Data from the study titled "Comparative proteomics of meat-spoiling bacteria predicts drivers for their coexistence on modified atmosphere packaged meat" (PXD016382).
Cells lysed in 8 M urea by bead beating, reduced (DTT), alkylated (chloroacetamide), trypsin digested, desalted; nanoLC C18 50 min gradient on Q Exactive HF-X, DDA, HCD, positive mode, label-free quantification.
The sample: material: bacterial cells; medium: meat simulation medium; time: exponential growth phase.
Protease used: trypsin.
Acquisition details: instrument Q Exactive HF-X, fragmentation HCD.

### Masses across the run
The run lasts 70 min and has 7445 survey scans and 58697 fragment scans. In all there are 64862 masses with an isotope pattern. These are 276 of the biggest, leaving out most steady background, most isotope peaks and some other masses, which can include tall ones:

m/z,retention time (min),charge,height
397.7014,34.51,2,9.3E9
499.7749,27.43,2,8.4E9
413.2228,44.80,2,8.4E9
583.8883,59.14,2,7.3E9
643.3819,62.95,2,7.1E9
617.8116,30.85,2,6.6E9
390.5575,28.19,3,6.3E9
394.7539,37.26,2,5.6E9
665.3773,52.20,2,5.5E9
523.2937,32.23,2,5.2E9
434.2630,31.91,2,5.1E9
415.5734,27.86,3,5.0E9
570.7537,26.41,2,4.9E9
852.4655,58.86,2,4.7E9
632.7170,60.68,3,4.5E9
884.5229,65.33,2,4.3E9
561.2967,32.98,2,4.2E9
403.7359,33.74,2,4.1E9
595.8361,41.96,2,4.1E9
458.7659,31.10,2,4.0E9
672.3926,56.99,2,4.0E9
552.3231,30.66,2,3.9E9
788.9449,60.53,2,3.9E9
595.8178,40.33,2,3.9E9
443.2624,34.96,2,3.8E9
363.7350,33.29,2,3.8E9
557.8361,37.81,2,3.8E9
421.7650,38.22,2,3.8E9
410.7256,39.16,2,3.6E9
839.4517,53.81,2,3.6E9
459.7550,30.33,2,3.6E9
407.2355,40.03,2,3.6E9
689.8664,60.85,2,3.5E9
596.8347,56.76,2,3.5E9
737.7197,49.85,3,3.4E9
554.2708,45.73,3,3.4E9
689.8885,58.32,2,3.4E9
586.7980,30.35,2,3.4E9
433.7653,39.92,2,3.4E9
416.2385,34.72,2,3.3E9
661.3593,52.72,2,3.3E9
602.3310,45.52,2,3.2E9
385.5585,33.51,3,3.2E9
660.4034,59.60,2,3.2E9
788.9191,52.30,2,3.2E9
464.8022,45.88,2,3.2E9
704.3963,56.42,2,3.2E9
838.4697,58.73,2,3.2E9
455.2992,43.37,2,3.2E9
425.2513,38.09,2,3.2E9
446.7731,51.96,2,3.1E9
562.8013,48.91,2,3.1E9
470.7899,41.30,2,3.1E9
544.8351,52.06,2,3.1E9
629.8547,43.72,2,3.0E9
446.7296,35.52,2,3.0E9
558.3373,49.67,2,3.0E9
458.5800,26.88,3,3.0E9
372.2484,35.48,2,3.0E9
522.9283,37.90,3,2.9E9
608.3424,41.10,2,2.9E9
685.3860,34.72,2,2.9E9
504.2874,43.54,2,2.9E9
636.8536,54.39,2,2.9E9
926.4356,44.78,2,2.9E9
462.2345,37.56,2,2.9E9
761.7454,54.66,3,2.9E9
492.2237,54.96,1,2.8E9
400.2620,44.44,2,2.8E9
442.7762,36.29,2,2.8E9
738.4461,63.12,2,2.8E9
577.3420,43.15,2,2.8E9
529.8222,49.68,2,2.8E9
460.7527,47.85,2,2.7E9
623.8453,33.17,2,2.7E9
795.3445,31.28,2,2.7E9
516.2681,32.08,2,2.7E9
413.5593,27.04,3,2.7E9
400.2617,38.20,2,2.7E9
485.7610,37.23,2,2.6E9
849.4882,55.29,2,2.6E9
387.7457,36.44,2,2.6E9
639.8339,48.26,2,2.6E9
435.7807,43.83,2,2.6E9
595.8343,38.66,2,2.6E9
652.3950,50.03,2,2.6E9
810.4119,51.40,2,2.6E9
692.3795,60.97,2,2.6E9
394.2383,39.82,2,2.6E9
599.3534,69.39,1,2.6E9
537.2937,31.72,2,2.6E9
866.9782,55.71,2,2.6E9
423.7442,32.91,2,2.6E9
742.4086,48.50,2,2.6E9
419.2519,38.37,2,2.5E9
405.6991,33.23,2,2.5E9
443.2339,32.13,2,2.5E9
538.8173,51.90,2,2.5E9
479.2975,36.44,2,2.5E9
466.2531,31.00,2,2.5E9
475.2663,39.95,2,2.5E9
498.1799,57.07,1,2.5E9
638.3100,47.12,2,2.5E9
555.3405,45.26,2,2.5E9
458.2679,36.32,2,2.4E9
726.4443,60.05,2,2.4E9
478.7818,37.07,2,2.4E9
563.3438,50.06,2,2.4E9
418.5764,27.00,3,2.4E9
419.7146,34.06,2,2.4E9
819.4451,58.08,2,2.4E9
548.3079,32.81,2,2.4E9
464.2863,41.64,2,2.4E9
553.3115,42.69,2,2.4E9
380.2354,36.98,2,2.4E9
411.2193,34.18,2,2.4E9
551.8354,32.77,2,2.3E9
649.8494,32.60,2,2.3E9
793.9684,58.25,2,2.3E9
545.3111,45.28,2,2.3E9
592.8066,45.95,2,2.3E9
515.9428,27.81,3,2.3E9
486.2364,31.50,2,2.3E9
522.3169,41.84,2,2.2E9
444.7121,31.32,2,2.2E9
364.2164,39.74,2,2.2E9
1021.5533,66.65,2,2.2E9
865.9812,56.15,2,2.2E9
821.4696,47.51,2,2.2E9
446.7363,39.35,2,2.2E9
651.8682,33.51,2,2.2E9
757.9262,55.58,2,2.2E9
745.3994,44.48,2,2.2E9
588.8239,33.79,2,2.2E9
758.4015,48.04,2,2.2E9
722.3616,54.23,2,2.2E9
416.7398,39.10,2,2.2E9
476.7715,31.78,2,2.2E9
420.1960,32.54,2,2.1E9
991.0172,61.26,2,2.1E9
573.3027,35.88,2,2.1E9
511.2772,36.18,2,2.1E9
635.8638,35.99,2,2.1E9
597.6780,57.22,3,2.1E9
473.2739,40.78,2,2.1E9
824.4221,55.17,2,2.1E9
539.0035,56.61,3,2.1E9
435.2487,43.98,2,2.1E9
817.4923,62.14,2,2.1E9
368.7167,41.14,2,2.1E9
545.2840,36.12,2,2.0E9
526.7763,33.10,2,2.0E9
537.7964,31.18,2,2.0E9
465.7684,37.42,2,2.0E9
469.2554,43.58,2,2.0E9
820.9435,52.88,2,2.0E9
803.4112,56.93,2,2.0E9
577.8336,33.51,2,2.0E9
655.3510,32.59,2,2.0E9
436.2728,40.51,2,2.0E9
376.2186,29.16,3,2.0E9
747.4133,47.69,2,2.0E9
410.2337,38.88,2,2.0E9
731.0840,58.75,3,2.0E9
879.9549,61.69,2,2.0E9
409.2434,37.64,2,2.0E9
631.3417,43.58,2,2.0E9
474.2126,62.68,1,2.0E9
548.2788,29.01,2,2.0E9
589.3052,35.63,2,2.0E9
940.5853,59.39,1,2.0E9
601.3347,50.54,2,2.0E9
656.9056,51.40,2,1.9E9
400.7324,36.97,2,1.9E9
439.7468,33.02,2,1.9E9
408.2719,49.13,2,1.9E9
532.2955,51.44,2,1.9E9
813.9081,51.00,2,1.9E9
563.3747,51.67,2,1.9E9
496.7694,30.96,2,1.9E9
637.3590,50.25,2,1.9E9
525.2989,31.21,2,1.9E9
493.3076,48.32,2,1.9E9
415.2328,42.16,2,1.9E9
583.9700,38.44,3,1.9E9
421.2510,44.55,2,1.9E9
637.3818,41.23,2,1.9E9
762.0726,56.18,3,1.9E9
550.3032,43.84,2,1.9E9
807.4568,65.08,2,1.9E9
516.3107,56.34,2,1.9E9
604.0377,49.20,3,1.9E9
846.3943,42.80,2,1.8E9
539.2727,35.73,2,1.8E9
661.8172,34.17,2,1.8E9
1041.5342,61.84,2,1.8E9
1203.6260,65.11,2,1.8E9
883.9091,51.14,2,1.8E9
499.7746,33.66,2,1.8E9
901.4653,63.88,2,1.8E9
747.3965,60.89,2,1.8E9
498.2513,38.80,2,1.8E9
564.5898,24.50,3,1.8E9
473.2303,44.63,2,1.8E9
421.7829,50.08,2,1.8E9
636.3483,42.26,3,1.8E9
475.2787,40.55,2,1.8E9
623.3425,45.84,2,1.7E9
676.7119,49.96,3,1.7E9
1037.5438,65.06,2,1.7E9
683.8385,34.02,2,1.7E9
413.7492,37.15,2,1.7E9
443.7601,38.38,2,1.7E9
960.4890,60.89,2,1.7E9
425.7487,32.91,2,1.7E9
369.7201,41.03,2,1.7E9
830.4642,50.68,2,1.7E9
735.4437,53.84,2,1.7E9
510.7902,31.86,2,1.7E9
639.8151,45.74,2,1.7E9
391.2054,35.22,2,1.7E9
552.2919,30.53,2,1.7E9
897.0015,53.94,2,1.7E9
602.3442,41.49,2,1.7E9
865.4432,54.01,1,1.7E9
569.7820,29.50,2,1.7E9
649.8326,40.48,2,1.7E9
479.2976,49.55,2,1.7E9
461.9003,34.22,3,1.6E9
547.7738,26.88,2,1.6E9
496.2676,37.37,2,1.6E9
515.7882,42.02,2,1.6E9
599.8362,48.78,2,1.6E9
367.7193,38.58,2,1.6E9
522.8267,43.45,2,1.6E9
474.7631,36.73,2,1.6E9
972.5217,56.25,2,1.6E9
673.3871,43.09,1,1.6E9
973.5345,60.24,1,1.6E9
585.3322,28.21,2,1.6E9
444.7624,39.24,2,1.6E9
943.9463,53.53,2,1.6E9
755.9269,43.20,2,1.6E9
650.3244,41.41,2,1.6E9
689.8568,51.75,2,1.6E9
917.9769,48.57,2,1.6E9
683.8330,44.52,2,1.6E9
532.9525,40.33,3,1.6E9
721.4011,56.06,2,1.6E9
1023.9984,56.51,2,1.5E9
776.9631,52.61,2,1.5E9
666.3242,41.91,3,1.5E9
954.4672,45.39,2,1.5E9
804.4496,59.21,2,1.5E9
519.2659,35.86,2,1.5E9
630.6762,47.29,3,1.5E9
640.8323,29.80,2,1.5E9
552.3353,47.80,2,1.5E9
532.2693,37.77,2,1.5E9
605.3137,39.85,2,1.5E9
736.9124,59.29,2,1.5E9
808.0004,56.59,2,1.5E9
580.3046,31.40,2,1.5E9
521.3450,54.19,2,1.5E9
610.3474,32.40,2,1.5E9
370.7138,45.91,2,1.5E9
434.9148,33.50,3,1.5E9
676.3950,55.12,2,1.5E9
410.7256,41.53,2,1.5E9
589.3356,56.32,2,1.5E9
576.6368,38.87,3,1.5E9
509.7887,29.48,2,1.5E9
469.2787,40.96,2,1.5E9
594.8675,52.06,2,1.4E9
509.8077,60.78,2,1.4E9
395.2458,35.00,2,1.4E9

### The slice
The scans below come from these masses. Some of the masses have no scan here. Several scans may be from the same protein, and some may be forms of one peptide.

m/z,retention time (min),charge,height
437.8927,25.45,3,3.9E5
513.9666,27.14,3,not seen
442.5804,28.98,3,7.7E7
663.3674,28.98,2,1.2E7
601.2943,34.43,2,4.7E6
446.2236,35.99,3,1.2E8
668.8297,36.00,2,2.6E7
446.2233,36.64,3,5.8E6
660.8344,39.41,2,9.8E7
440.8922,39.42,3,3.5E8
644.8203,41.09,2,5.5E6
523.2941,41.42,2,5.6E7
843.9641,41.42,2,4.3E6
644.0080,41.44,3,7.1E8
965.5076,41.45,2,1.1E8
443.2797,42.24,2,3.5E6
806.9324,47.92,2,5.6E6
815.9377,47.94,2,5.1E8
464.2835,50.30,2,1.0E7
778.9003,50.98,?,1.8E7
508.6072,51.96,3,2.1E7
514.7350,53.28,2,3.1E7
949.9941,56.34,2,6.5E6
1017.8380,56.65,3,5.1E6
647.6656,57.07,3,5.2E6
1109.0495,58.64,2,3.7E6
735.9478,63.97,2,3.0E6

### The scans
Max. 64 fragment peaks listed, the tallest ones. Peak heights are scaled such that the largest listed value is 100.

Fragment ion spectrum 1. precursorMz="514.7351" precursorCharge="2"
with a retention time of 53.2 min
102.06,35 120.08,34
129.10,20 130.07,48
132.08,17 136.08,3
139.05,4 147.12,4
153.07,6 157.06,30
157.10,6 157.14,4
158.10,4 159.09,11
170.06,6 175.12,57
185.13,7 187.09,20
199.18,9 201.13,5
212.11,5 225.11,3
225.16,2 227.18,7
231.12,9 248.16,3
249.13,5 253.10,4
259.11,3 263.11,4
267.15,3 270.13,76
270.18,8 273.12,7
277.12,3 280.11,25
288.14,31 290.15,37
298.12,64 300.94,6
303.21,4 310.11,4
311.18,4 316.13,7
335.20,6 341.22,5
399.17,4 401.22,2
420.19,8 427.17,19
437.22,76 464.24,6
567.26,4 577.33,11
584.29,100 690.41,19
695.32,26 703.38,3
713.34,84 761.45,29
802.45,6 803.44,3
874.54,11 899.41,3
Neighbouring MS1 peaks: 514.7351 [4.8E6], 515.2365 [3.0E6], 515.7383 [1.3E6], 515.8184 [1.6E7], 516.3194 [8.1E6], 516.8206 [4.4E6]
Ranking:
1. EWEFFDR | very high
What each peak is: 584.29: y4 | 713.34: y5 | 437.22: y3 | 298.12: b2-H2O | 175.12: y1 | 290.15: y2 | 102.06: a1 | 120.08: imm. F | 288.14: a2 | 695.32: y5-H2O | 427.17: b3-H2O | 159.09: imm. W | 420.19: y3-NH3 | 273.12: y2-NH3 | 316.13: b2 | 249.13: EF-CO internal | 567.26: y4-NH3 | 158.10: y1-NH3 | 263.11: FD internal | 277.12: EF internal | 259.11: EF-H2O internal

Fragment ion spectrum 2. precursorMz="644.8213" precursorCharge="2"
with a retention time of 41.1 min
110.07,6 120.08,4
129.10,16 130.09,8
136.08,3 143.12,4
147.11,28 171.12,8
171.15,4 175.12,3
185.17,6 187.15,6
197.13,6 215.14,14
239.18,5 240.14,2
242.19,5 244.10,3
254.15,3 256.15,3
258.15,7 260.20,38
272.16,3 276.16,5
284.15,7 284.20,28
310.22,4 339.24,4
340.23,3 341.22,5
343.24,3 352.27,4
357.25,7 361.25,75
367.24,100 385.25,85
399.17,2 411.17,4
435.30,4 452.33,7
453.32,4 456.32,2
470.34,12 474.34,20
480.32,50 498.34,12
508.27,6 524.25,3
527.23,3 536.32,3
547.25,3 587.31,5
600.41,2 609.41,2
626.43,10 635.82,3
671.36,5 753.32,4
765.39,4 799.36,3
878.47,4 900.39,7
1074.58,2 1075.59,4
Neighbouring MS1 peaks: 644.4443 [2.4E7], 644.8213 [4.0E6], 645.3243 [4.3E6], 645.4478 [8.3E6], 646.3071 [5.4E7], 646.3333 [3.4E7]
Ranking:
1. DGTHLNDFIEK | high
What each peak is: 147.11: y1 | 129.10: y1-H2O | 130.09: y1-NH3 | 258.15: y2-H2O | 900.39: b8 | 508.27: y8 2+ | 110.07: imm. H | 276.16: y2 | 587.31: y10 2+ | 120.08: imm. F | 878.47: y7 | 765.39: y6 | 411.17: b4 | 753.32: b7 | 536.32: y4 | 524.25: b5 | 635.82: p-H2O 2+

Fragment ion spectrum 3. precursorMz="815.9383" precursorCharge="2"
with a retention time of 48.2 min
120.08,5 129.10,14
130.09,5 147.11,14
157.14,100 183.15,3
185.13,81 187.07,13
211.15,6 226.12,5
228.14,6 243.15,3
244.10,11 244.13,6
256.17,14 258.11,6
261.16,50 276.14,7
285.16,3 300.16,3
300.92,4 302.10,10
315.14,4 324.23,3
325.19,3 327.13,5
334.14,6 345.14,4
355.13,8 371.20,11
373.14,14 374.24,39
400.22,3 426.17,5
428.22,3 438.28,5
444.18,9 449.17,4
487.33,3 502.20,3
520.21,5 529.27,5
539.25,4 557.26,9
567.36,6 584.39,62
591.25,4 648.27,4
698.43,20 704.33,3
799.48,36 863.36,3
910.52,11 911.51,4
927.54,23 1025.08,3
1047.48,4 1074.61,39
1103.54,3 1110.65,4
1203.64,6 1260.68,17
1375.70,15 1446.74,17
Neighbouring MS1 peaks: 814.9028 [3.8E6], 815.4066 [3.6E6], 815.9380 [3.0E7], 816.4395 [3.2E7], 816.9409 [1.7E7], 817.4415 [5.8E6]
Ranking:
1. AIADGEFQTNPILNK | very high
What each peak is: 157.14: a2 | 185.13: b2 | 584.39: y5 | 261.16: y2 | 374.24: y3 | 1074.61: y9 | 799.48: y7 | 927.54: y8 | 698.43: y6 | 1446.74: y13 | 1260.68: y11 | 1375.70: y12 | 129.10: y1-H2O | 256.17: b3 | 147.11: y1 | 373.14: ADGE internal | 187.07: AD internal | 910.52: y8-NH3 | 371.20: b4 | 244.10: ADG internal | 302.10: DGE internal | 557.26: b6 | 276.14: FQ internal | 211.15: PI internal | 1203.64: y10 | 567.36: y5-NH3 | 228.14: LN internal | 244.13: y2-NH3 | 334.14: GEF internal | 130.09: y1-NH3 | 529.27: a6 | 438.28: NPIL internal | 120.08: imm. F | 539.25: b6-H2O | 449.17: DGEF internal | 1047.48: b10 | 487.33: y4 | 324.23: PIL internal | 243.15: y2-H2O | 325.19: NPI internal | 428.22: b5 | 300.16: IAD internal | 183.15: PI-CO internal | 400.22: a5 | 704.33: b7

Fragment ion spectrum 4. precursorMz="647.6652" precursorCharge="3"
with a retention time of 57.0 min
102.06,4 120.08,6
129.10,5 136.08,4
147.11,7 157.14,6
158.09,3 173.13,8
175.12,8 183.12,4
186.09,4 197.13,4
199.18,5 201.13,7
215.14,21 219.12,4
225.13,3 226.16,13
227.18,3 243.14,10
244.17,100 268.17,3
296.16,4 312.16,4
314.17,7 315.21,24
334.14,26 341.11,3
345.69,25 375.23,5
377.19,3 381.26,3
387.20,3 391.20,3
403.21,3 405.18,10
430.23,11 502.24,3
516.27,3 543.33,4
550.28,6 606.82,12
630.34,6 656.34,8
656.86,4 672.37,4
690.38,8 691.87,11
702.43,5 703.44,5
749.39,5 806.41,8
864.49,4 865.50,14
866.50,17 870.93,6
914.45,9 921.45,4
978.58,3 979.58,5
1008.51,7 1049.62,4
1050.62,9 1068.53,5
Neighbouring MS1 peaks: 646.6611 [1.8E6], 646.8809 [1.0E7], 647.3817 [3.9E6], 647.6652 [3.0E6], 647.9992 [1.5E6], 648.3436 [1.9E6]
Ranking:
1. LSENDAVIFFN(deam)FRPDR | very high
What each peak is: 345.69: y5 2+ | 606.82: y9 2+ | 691.87: y11 2+ | 914.45: y15 2+ | 175.12: y1 | 690.38: y5 | 806.41: y13 2+ | 173.13: a2 | 201.13: b2 | 550.28: y8 2+ | 120.08: imm. F | 870.93: y14 2+ | 749.39: y12 2+ | 102.06: imm. E | 672.37: y5-H2O | 183.12: b2-H2O | 312.16: b3-H2O | 158.09: y1-NH3 | 403.21: y6 2+ | 516.27: N(deam)FRP internal | 387.20: y3

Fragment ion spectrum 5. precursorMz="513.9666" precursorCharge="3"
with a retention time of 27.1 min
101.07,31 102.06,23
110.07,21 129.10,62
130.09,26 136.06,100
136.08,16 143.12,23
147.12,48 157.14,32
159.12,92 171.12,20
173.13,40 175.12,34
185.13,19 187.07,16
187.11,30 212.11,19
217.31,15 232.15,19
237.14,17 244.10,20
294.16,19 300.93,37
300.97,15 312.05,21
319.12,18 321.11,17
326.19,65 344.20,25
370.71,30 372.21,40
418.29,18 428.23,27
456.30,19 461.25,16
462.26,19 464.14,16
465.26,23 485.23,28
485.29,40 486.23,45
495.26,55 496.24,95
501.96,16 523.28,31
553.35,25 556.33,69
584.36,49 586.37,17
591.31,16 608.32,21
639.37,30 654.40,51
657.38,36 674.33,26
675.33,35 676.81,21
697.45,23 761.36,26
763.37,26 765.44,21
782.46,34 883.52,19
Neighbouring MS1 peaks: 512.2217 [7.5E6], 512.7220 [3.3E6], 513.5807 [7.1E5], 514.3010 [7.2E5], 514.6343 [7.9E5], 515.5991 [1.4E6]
Ranking:
1. RSQLATTQTGHVIK | very high
What each peak is: 556.33: b5 | 129.10: y1-H2O | 654.40: y6 | 147.12: y1 | 485.29: b4 | 372.21: b3 | 657.38: b6 | 782.46: y7 | 101.07: imm. Q | 639.37: b6-H2O | 370.71: b7-H2O 2+ | 130.09: y1-NH3 | 553.35: y5 | 110.07: imm. H | 765.44: y7-NH3 | 883.52: y8 | 591.31: b11 2+

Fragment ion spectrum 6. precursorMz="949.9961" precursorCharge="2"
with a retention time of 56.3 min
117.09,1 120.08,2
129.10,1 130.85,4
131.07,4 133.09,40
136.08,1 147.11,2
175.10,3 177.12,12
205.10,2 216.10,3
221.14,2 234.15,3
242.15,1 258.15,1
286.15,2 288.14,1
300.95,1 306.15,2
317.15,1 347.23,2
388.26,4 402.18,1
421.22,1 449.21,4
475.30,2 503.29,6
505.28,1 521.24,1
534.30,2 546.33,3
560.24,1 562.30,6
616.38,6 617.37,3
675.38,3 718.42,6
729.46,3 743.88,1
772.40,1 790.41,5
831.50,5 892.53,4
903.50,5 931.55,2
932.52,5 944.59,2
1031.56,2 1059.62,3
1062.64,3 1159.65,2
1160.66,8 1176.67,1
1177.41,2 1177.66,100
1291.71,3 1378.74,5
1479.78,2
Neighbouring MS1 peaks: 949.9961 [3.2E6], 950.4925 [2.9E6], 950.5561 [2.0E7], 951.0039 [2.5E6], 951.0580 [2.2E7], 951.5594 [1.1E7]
Ranking:
1. GFTNTSMTDIITAAQISK | very high
What each peak is: 1160.66: y11 | 718.42: y7 | 1378.74: y13 | 831.50: y8 | 1291.71: y12 | 1059.62: y10 | 617.37: y6 | 546.33: y5 | 234.15: y2 | 475.30: y4 | 205.10: b2 | 347.23: y3 | 944.59: y9 | 306.15: b3 | 1479.78: y14 | 120.08: imm. F | 147.11: y1 | 521.24: b5 | 129.10: y1-H2O | 288.14: b3-H2O | 402.18: b4-H2O

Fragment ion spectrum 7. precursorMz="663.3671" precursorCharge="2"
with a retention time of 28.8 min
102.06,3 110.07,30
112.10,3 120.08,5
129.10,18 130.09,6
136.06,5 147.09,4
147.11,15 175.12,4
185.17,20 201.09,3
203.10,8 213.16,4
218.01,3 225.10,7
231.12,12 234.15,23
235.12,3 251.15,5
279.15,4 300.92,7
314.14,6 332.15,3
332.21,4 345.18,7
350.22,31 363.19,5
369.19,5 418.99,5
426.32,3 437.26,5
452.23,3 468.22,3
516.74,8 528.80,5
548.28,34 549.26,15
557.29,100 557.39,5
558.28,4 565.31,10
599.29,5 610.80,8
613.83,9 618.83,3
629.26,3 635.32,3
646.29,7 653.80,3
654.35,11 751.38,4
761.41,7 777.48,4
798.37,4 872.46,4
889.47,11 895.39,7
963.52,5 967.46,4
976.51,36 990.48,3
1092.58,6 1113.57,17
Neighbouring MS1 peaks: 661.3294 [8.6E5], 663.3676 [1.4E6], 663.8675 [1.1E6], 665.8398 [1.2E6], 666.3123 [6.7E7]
Ranking:
1. VIHSQVIGEESK | very high
What each peak is: 557.29: y10 2+ | 976.51: y9 | 548.28: b5-NH3 | 350.22: b3 | 110.07: imm. H | 234.15: y2 | 185.17: a2 | 129.10: y1-H2O | 1113.57: y10 | 549.26: y5 | 147.11: y1 | 889.47: y8 | 654.35: p-H2O 2+ | 565.31: b5 | 613.83: y11 2+ | 761.41: y7 | 225.10: HS internal | 345.18: y3-H2O | 1092.58: b10 | 130.09: y1-NH3 | 363.19: y3 | 251.15: IH internal | 437.26: b4 | 963.52: b9 | 777.48: b7 | 332.21: b3-H2O | 213.16: b2 | 872.46: y8-NH3 | 102.06: imm. E | 452.23: HSQV internal

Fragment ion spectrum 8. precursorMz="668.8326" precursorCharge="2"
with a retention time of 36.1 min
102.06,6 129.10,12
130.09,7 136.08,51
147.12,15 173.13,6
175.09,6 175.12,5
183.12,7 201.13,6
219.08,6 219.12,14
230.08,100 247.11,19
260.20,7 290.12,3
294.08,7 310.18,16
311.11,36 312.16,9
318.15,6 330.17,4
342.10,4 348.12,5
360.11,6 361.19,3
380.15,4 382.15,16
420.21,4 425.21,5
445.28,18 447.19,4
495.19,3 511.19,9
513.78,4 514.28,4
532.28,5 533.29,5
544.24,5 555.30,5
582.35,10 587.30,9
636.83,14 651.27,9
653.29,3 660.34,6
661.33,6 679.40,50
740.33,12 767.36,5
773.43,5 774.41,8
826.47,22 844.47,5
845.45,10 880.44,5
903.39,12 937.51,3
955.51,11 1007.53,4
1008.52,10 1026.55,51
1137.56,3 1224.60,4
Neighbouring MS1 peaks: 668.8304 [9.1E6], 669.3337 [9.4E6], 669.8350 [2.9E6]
Ranking:
1. YM(ox)AEFPHGQLK | very high
What each peak is: 1026.55: y9 | 136.08: imm. Y | 679.40: y6 | 311.11: b2 | 826.47: y7 | 247.11: b2-CH4SO | 445.28: y4 | 382.15: b3 | 147.12: y1 | 636.83: p-CH4SO 2+ | 129.10: y1-H2O | 955.51: y8 | 582.35: y5 | 587.30: y10 2+ | 511.19: b4 | 130.09: y1-NH3 | 260.20: y2 | 318.15: b3-CH4SO | 102.06: imm. E | 219.08: M(ox)A internal | 533.29: PHGQL internal | 555.30: y10-CH4SO 2+ | 420.21: PHGQ internal | 514.28: y9 2+ iso1 | 513.78: y9 2+ | 447.19: b4-CH4SO | 937.51: y8-H2O
Probable co-eluting peptide: LSEYALQQQEK/2 at m/z 668.85, with 201.13: b2 | 330.17: b3 | 532.28: y4 | 660.34: y5 | 773.43: y6 | 844.47: y7 | 1007.53: y8

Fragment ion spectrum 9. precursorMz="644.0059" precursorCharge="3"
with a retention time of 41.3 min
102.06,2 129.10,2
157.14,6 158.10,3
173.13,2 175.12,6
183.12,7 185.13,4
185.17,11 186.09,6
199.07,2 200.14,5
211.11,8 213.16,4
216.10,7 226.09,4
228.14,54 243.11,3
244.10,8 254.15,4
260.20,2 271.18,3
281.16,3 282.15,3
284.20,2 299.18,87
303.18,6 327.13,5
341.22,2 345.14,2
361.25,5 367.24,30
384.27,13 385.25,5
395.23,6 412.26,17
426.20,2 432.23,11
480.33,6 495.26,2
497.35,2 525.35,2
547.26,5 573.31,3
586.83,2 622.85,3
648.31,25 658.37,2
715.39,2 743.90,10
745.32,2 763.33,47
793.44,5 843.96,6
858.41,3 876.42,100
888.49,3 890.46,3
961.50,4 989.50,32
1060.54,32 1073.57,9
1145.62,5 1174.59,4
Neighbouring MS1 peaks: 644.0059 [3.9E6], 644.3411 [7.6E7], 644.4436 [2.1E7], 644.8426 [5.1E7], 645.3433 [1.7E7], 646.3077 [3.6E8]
Ranking:
1. NETVGNAVALANKPNFDR | very high
What each peak is: 743.90: y14 2+ | 244.10: b2 | 216.10: a2 | 175.12: y1 | 843.96: y16 2+ | 327.13: b3-H2O | 1145.62: y10 | 793.44: y15 2+ | 961.50: y8 | 226.09: b2-H2O | 890.46: y7 | 573.31: y10 2+ | 158.10: y1-NH3 | 622.85: y11 2+ | 102.06: imm. E | 345.14: b3 | 426.20: b4-H2O | 658.37: y12 2+ | 715.39: y13 2+
Probable co-eluting peptide: LNAILDTDEGAR/2 at m/z 644.34, with 228.14: b2 | 299.18: b3 | 303.18: y3 | 412.26: b4 | 432.23: y4 | 525.35: b5 | 547.26: y5 | 648.31: y6 | 763.33: y7 | 876.42: y8 | 989.50: y9 | 1060.54: y10 | 1174.59: y11

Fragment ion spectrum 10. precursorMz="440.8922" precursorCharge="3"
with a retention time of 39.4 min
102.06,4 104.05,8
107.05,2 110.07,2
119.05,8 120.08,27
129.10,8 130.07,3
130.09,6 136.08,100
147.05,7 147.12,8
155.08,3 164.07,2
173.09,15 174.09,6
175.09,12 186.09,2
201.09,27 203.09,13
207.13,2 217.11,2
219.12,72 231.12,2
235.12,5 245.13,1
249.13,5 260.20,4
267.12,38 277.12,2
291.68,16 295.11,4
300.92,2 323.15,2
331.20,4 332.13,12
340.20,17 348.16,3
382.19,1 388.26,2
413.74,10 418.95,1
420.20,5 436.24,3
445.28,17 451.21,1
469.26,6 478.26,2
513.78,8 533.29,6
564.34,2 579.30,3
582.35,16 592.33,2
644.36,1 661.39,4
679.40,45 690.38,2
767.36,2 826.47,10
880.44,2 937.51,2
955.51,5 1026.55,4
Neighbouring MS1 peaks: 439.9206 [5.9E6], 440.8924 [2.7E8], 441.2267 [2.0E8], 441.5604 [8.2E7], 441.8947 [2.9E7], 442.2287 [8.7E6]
Compared with scan 8, this peptide measures about 16.00 Da lighter. Shared peaks include that scan's y2, y4, y5, y6, y7, y8, y9 and y9 2+. Moved by the same mass, divided by the ion's charge: that scan's b2 to 295.11, y10 2+ to 579.30.
Ranking:
1. YMAEFPHGQLK | very high
What each peak is: 136.08: imm. Y | 679.40: y6 | 267.12: a2 | 120.08: imm. F | 201.09: AE internal | 340.20: y6 2+ | 445.28: y4 | 291.68: y5 2+ | 582.35: y5 | 173.09: AE-CO internal | 203.09: MA internal | 175.09: MA-CO internal | 332.13: MAE internal | 826.47: y7 | 413.74: y7 2+ | 147.12: y1 | 104.05: imm. M | 129.10: y1-H2O | 513.78: y9 2+ | 533.29: PHGQL internal | 130.09: y1-NH3 | 469.26: y8-H2O 2+ | 955.51: y8 | 235.12: PH internal | 249.13: EF-CO internal | 420.20: PHGQ internal | 1026.55: y9 | 295.11: b2 | 102.06: imm. E | 260.20: y2 | 348.16: AEF internal | 579.30: y10 2+ | 436.24: HGQL internal | 110.07: imm. H | 186.09: GQ internal | 207.13: PH-CO internal | 478.26: y8 2+ | 277.12: EF internal | 323.15: HGQ internal | 937.51: y8-H2O | 388.26: y3 | 382.19: FPH internal | 245.13: FP internal

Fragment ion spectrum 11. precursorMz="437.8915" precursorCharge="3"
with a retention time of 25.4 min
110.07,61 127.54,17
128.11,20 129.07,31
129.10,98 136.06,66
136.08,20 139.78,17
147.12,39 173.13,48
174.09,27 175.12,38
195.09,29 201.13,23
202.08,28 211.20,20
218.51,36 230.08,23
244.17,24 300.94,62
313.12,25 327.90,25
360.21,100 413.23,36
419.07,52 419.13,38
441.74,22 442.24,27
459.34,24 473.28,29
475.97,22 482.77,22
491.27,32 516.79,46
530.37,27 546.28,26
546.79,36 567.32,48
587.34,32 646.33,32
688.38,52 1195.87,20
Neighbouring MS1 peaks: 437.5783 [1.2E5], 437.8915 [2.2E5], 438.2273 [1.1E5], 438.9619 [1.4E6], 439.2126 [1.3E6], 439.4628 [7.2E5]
Ranking:
1. NSEVGHTNIGAGR | very high
What each peak is: 360.21: y4 | 110.07: imm. H | 688.38: y7 | 175.12: y1 | 546.79: y11-H2O 2+ | 413.23: y8 2+ | 491.27: y10 2+ | 587.34: y6 | 473.28: y5 | 202.08: b2 | 174.09: a2 | 313.12: b3-H2O | 482.77: y10-NH3 2+ | 441.74: y9 2+

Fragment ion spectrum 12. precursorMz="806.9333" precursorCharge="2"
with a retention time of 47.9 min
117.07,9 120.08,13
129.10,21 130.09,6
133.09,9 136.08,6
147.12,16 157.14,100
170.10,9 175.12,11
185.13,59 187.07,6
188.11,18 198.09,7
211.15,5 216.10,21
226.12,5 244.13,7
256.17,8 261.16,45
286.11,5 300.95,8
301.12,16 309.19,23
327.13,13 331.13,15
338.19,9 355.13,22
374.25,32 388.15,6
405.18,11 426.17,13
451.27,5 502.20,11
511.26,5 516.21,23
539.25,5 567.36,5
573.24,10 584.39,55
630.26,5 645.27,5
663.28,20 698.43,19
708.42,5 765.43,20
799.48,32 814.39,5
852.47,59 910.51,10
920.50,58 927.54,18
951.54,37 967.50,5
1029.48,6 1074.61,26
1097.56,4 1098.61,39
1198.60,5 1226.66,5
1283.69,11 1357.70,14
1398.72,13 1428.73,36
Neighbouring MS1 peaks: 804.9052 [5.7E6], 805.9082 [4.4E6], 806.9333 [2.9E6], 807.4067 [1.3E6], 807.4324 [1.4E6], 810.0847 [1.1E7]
Against scan 3, this peptide measures about 18.01 Da lighter. Recurring here: that scan's y1, y2, y3, y5, y6, y7, y8 and y9. Moved by the same mass: that scan's b6 to 539.25, b10 to 1029.48, y12 to 1357.70, y13 to 1428.73.
Ranking:
1. AIAD(-h2o)GEFQTNPILNK | low
2. AIADGE(-h2o)FQTNPILNK | very low
What each peak is (top candidate): 157.14: a2 | 185.13: b2 | 584.39: y5 | 261.16: y2 | 1428.73: y13 | 374.25: y3 | 799.48: y7 | 1074.61: y9 | 355.13: AD(-h2o)GE internal | 216.10: TN internal | 129.10: y1-H2O | 698.43: y6 | 188.11: TN-CO internal | 927.54: y8 | 147.12: y1 | 1357.70: y12 | 120.08: imm. F | 910.51: y8-NH3 | 256.17: b3 | 198.09: TN-H2O internal | 244.13: y2-NH3 | 130.09: y1-NH3 | 1029.48: b10 | 187.07: GE internal | 511.26: a6 | 539.25: b6 | 814.39: b8 | 211.15: PI internal | 567.36: y5-NH3

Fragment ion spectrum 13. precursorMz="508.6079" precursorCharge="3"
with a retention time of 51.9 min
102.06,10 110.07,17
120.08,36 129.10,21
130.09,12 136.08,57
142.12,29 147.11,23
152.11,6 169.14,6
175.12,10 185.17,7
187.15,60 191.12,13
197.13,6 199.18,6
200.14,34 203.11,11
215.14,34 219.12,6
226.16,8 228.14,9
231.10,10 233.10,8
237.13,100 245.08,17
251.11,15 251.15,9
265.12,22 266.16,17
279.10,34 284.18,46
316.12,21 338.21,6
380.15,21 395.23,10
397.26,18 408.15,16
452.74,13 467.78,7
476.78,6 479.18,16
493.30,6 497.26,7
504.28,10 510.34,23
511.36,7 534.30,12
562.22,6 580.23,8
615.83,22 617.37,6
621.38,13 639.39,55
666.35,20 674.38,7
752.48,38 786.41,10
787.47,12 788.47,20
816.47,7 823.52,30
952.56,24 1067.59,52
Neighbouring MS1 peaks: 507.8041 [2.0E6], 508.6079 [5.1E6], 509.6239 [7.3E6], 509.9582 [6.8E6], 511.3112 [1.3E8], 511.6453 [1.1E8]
Ranking: not identified

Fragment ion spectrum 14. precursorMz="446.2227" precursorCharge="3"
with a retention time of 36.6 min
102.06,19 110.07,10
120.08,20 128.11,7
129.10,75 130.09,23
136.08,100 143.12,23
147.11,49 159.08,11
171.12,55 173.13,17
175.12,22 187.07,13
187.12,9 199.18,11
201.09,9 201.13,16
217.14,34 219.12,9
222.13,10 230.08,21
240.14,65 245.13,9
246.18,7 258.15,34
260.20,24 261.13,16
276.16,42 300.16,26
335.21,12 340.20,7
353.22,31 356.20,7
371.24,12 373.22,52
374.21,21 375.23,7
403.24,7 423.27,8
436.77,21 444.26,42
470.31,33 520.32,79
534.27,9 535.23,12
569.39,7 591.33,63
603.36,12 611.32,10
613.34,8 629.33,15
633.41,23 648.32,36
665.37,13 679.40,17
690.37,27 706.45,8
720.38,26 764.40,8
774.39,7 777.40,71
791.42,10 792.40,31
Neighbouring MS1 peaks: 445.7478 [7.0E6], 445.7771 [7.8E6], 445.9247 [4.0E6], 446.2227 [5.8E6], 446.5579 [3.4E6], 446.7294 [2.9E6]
Same neutral mass as scan 8, at another charge. Recurring here: that scan's y1, y2 and y6.
Ranking:
1. YM(ox)AEFPHGQLK | high
What each peak is: 136.08: imm. Y | 147.11: y1 | 260.20: y2 | 130.09: y1-NH3 | 120.08: imm. F | 679.40: y6 | 371.24: y3-NH3 | 110.07: imm. H | 340.20: y6 2+

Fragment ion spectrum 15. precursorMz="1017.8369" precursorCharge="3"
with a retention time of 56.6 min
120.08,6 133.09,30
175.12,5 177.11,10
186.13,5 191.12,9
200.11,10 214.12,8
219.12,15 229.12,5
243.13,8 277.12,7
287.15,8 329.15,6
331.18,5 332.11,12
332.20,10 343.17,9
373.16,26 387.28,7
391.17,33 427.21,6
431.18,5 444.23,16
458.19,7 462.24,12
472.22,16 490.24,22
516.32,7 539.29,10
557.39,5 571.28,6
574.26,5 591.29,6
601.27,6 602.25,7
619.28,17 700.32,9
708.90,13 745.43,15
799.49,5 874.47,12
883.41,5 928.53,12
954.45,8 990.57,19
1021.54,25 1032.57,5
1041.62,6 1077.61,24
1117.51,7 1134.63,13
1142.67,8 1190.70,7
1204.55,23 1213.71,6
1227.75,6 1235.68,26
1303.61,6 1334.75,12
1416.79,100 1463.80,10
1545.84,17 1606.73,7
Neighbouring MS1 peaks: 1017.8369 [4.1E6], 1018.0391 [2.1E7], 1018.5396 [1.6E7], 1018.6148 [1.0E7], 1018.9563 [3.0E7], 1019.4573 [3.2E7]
Ranking:
1. AFLAEMEGSC(cam)HMPVGGYATLENQGIVLR selected as M+1 | high
What each peak is: 219.12: b2 | 928.53: y8 | 332.20: b3 | 191.12: a2 | 1142.67: y10 | 387.28: y3 | 1117.51: b21-H2O 2+ | 1041.62: y9 | 120.08: imm. F | 1213.71: y11 | 557.39: y5 | 175.12: y1 | 799.49: y7

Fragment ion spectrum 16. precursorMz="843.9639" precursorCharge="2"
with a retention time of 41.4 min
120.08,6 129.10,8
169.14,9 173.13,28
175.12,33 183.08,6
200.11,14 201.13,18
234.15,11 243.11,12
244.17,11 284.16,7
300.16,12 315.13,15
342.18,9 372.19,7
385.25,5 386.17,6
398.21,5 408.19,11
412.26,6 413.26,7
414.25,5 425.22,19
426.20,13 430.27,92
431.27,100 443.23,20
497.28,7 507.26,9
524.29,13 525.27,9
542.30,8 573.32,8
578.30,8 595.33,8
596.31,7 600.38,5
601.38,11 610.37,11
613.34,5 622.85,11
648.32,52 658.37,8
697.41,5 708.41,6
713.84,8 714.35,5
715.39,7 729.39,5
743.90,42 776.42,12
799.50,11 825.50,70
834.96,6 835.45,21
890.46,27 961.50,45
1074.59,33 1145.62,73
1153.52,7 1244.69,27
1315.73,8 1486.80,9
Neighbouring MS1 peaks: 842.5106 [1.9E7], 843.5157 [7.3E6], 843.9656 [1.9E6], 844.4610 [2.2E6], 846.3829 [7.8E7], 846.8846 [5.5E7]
Compared with scan 9, this peptide measures about 243.08 Da lighter. The two peak together, so the shorter may have broken off the longer in the ion source. The peaks in common include that scan's y7, y8, y10, y10 2+, y11 2+, y12 2+, y13 2+ and y14 2+.
Ranking:
1. TVGNAVALANKPNFDR | very high
What each peak is: 1145.62: y10 | 648.32: y5 | 961.50: y8 | 743.90: y14 2+ | 175.12: y1 | 1074.59: y9 | 173.13: a2 | 1244.69: y11 | 890.46: y7 | 835.45: p-NH3 2+ | 443.23: b5 | 425.22: b5-H2O | 201.13: b2 | 426.20: b5-NH3 | 524.29: b6-H2O | 243.11: GNA internal | 776.42: y6 | 622.85: y11 2+ | 342.18: VGNA internal | 1486.80: y14 | 525.27: b6-NH3 | 573.32: y10 2+ | 595.33: b7-H2O | 542.30: b6 | 658.37: y12 2+ | 1315.73: y12 | 715.39: y13 2+ | 372.19: b4 | 596.31: b7-NH3 | 120.08: imm. F | 834.96: p-H2O 2+ | 708.41: b8-H2O | 613.34: b7

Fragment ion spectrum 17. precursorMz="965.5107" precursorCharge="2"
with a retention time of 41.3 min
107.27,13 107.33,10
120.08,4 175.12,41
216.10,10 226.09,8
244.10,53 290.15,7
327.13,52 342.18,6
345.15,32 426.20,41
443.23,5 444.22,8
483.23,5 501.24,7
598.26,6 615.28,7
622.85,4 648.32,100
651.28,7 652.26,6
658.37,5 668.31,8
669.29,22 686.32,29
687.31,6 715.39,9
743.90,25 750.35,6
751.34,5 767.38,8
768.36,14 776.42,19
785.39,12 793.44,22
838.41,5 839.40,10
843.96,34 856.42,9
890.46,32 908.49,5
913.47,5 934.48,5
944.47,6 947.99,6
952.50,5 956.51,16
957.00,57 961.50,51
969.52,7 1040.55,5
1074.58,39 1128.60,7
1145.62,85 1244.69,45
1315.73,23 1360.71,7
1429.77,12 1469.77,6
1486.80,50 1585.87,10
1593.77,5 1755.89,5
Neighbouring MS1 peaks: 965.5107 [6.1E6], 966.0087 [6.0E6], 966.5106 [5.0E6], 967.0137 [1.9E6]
The same neutral mass as scan 9, in a different charge state and at about the same time. Recurring here: scan 9's y8, y10, y11 2+, y12 2+, y13 2+, y14 2+, y15 2+ and y16 2+.
Ranking:
1. NETVGNAVALANKPNFDR | very high
What each peak is: 648.32: y5 | 1145.62: y10 | 957.00: p-NH3 2+ | 244.10: b2 | 327.13: b3-H2O | 961.50: y8 | 1486.80: y14 | 1244.69: y11 | 426.20: b4-H2O | 175.12: y1 | 1074.58: y9 | 843.96: y16 2+ | 890.46: y7 | 345.15: b3 | 686.32: b7 | 743.90: y14 2+ | 1315.73: y12 | 793.44: y15 2+ | 669.29: b7-NH3 | 776.42: y6 | 956.51: p-H2O 2+ | 768.36: b8-NH3 | 1429.77: y13 | 785.39: b8 | 839.40: b9-NH3 | 216.10: a2 | 1585.87: y15 | 856.42: b9 | 715.39: y13 2+ | 226.09: b2-H2O | 668.31: b7-H2O | 767.38: b8-H2O | 444.22: b4 | 615.28: b6 | 290.15: y2 | 969.52: b10 | 501.24: b5 | 1128.60: y10-NH3 | 1469.77: y14-NH3 | 342.18: VGNA internal | 598.26: b6-NH3 | 944.47: y8-NH3 | 1755.89: b17 | 908.49: y17 2+ | 1040.55: b11 | 483.23: b5-H2O | 658.37: y12 2+ | 838.41: b9-H2O | 622.85: y11 2+ | 120.08: imm. F

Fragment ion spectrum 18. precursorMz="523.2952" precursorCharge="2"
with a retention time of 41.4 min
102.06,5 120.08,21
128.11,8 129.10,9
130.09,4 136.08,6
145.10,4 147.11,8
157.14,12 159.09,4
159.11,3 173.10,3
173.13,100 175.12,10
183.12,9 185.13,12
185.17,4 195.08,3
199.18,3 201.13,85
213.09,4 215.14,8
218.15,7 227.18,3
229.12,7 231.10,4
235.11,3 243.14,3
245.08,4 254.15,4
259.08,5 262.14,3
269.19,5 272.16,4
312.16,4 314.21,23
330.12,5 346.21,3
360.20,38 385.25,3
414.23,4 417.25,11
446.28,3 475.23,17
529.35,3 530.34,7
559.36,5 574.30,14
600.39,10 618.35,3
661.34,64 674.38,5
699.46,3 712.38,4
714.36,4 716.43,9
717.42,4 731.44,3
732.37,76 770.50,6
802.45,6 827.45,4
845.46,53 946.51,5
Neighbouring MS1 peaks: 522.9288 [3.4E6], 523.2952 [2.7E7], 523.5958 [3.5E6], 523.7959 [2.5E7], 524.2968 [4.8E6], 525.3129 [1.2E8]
Ranking:
1. SLLASVDGQR | very high
What each peak is: 173.13: a2 | 201.13: b2 | 732.37: y7 | 661.34: y6 | 845.46: y8 | 360.20: y3 | 314.21: b3 | 475.23: y4 | 574.30: y5 | 185.13: LA internal | 157.14: LA-CO internal | 175.12: y1 | 183.12: b2-H2O | 827.45: y8-H2O | 714.36: y7-H2O | 254.15: LAS-H2O internal | 272.16: LAS internal | 414.23: y8-H2O 2+ | 199.18: LL-CO internal | 385.25: b4 | 227.18: LL internal

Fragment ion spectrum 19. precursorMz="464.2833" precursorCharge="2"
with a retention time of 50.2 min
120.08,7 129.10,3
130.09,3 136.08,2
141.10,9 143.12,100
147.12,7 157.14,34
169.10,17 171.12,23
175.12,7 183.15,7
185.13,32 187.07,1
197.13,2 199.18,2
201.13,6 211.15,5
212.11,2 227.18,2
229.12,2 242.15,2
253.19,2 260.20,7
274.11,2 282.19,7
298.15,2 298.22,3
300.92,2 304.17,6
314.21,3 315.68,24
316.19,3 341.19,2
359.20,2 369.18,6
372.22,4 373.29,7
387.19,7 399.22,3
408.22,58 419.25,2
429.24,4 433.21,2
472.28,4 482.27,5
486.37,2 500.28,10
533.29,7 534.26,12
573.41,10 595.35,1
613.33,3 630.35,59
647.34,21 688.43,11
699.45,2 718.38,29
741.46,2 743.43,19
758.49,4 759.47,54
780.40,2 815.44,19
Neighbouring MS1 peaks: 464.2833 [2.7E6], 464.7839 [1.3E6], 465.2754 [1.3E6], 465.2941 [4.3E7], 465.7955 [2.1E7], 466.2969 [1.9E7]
Ranking:
1. AILPNMLR | very high
What each peak is: 630.35: y5 | 157.14: a2 | 185.13: b2 | 315.68: y5 2+ | 743.43: y6 | 533.29: y4 | 175.12: y1 | 372.22: y6 2+ | 298.22: b3 | 419.25: y3

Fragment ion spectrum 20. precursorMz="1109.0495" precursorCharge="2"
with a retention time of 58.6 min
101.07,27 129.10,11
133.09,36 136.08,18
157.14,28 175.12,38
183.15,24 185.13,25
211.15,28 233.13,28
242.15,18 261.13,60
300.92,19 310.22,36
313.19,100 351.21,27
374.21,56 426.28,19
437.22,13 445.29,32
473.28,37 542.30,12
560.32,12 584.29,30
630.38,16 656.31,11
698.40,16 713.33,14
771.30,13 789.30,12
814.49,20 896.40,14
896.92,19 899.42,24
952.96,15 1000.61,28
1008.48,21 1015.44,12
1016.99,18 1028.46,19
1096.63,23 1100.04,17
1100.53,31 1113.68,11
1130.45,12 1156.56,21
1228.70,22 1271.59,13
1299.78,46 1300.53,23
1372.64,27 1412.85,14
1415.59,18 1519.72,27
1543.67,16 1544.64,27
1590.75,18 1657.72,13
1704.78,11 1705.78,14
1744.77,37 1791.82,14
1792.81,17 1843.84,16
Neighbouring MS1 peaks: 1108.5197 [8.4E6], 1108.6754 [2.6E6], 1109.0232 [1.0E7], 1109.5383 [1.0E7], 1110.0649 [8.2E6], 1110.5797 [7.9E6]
Against scan 1, the neutral mass is about 1188.63 Da heavier. Shared peaks include that scan's y1, y3, y4 and y5.
Ranking:
1. AIQLSNAFTDKEWEFFDR | very high
What each peak is: 313.19: b3 | 175.12: y1 | 1100.53: p-NH3 2+ | 584.29: y4 | 157.14: a2 | 1519.72: y11 | 101.07: imm. Q | 1372.64: y10 | 185.13: b2 | 899.42: y6 | 1008.48: y16-NH3 2+ | 1156.56: y8 | 1028.46: y7 | 426.28: b4 | 1590.75: y12 | 1016.99: y16 2+ | 1792.81: y14 iso1 | 1100.04: p-H2O 2+ | 698.40: b7 | 952.96: y15 2+ | 1791.82: y14 | 1705.78: y13 iso1 | 713.33: y5 | 896.40: y14 2+ | 1271.59: y9 | 437.22: y3 | 1704.78: y13

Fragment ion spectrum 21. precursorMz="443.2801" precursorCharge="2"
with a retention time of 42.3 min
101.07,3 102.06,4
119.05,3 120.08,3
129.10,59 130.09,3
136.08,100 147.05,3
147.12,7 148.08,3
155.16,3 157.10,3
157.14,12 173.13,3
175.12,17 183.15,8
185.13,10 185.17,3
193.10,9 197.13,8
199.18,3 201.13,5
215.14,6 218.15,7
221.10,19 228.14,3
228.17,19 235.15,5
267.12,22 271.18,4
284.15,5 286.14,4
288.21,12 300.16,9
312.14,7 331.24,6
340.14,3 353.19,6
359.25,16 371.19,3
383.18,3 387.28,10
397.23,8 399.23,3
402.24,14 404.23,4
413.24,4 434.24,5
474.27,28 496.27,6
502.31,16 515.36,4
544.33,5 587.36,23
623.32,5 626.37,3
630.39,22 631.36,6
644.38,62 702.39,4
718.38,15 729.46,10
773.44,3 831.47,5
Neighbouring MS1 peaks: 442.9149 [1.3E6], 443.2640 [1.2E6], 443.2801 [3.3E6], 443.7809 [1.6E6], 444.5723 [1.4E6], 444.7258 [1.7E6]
Ranking:
1. (cam)-VVDALIAK | very low
2. (cam)-VVDAILAK | very low
What each peak is (top candidate): 129.10: a1 | 630.39: y6 | 228.17: a2 | 729.46: y7 | 300.16: DAL internal | 218.15: y2 | 147.12: y1 | 331.24: y3 | 353.19: b3-H2O | 201.13: y2-NH3 | 515.36: y5 | 286.14: VDA internal | 413.24: DALI internal | 130.09: y1-NH3 | 399.23: VDAL internal | 157.10: b1

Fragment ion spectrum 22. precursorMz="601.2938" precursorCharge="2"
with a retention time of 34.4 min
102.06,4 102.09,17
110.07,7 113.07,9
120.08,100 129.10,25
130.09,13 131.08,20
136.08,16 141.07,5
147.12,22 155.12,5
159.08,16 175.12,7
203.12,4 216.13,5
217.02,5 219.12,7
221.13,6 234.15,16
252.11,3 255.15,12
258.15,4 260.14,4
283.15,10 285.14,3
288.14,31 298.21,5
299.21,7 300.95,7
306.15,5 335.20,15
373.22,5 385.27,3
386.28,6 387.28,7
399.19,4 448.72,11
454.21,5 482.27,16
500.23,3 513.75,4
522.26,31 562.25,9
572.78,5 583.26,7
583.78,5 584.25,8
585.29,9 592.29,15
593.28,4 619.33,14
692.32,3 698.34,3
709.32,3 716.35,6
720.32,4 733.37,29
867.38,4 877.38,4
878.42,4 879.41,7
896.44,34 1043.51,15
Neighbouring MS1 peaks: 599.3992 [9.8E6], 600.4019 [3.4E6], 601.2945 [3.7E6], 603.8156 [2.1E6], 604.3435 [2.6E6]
Ranking:
1. GTFYNHFTSK | very high
What each peak is: 120.08: imm. F | 896.44: y7 | 288.14: b3-H2O | 522.26: y8 2+ | 733.37: y6 | 129.10: y1-H2O | 147.12: y1 | 131.08: a2 | 234.15: y2 | 159.08: b2 | 136.08: imm. Y | 482.27: y4 | 1043.51: y8 | 592.29: p-H2O 2+ | 335.20: y3 | 619.33: y5 | 130.09: y1-NH3 | 448.72: y7 2+ | 562.25: FYNH internal | 583.26: b5 | 110.07: imm. H | 879.41: y7-NH3 | 716.35: y6-NH3 | 572.78: y9 2+ | 141.07: b2-H2O | 306.15: b3 | 399.19: NHF internal | 513.75: y8-NH3 2+ | 720.32: b6 | 252.11: NH internal | 285.14: HF internal | 500.23: NHFT internal

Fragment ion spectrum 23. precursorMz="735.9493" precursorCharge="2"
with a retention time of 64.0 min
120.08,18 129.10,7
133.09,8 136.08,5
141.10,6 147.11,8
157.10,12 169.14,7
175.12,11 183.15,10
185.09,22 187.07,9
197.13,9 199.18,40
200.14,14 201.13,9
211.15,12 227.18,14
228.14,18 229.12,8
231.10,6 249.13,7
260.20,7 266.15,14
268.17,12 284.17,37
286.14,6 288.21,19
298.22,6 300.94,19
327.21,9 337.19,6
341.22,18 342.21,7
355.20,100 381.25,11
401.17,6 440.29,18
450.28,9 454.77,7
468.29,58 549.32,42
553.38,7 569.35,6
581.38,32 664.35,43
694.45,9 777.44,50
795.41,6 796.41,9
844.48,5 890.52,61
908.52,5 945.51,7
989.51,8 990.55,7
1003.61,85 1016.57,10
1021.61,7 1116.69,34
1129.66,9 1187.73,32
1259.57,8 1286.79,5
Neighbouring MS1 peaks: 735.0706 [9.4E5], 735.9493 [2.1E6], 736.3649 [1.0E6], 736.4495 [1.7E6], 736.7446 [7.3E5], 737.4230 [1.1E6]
Ranking:
1. SPVAIIILDGFGLR | very high
What each peak is: 355.20: b4 | 1003.61: y9 | 890.52: y8 | 468.29: b5 | 777.44: y7 | 664.35: y6 | 549.32: y5 | 199.18: II-CO internal | 284.17: b3 | 1116.69: y10 | 1187.73: y11 | 581.38: b6 | 185.09: b2 | 288.21: y2 | 120.08: imm. F | 440.29: a5 | 227.18: II internal | 266.15: b3-H2O | 268.17: PVA internal | 157.10: a2 | 381.25: PVAI internal | 175.12: y1 | 327.21: a4 | 197.13: PV internal | 450.28: b5-H2O | 694.45: b7 | 201.13: LD-CO internal | 229.12: LD internal | 342.21: ILD internal | 169.14: PV-CO internal | 553.38: a6 | 337.19: b4-H2O | 286.14: LDG internal | 298.22: AII internal | 1286.79: y12

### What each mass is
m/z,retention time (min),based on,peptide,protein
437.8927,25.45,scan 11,NSEVGHTNIGAGR,pgm
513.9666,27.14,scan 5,RSQLATTQTGHVIK,hemC
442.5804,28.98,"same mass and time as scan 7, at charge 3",VIHSQVIGEESK,hemC
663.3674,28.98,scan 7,VIHSQVIGEESK,hemC
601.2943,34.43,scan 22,GTFYNHFTSK,Putative transcriptional regulator (TetR/AcrR family) (A0A1D2L5Z2)
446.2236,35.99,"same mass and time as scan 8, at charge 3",YM(ox)AEFPHGQLK,pgm
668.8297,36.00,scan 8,YM(ox)AEFPHGQLK,pgm
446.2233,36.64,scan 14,YM(ox)AEFPHGQLK,pgm
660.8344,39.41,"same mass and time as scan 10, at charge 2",YMAEFPHGQLK,pgm
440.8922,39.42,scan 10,YMAEFPHGQLK,pgm
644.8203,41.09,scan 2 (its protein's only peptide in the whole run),DGTHLNDFIEK,MarR family transcriptional regulator (A0A291BUR8) (rests on one peptide)
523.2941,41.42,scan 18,SLLASVDGQR,hemC
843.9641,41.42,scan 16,TVGNAVALANKPNFDR,pgm
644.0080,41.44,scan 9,NETVGNAVALANKPNFDR,pgm
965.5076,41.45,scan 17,NETVGNAVALANKPNFDR,pgm
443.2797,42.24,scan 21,(cam)-VVDALIAK (only a guess),"pgm, if the peptide is right"
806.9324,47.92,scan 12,AIAD(-h2o)GEFQTNPILNK (site uncertain),pgm
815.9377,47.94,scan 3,AIADGEFQTNPILNK,pgm
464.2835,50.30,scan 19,AILPNMLR,Putative transcriptional regulator (TetR/AcrR family) (A0A1D2L5Z2)
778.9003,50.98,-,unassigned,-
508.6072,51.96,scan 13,unassigned,-
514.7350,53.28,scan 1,EWEFFDR,pgm
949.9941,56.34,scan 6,GFTNTSMTDIITAAQISK,Putative transcriptional regulator (TetR/AcrR family) (A0A1D2L5Z2)
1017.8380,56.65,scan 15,AFLAEMEGSC(cam)HMPVGGYATLENQGIVLR selected as M+1,hemC
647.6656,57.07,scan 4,LSENDAVIFFN(deam)FRPDR,pgm
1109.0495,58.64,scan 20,AIQLSNAFTDKEWEFFDR,pgm
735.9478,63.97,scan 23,SPVAIIILDGFGLR,pgm

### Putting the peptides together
- Scans 1, 3, 4, 8, 9, 10, 11, 12, 14, 16, 17, 20 and 23: 9 peptides of 2,3-bisphosphoglycerate-independent phosphoglycerate mutase (pgm, A0A2X0R8V4). These scans cover residues 4-46, 61-73, 85-99 and 248-281 of its 509 residues. Scan 21 may belong here too.
- Scans 5, 7, 15 and 18: 4 peptides of Porphobilinogen deaminase (hemC, A0A1D2LKC4). These scans cover residues 11-24 and 233-282 of its 308 residues.
- Scans 6, 19 and 22: 3 peptides of Putative transcriptional regulator (TetR/AcrR family) (BTBSAS_140046, A0A1D2L5Z2). These scans cover residues 20-47 and 184-191 of its 294 residues.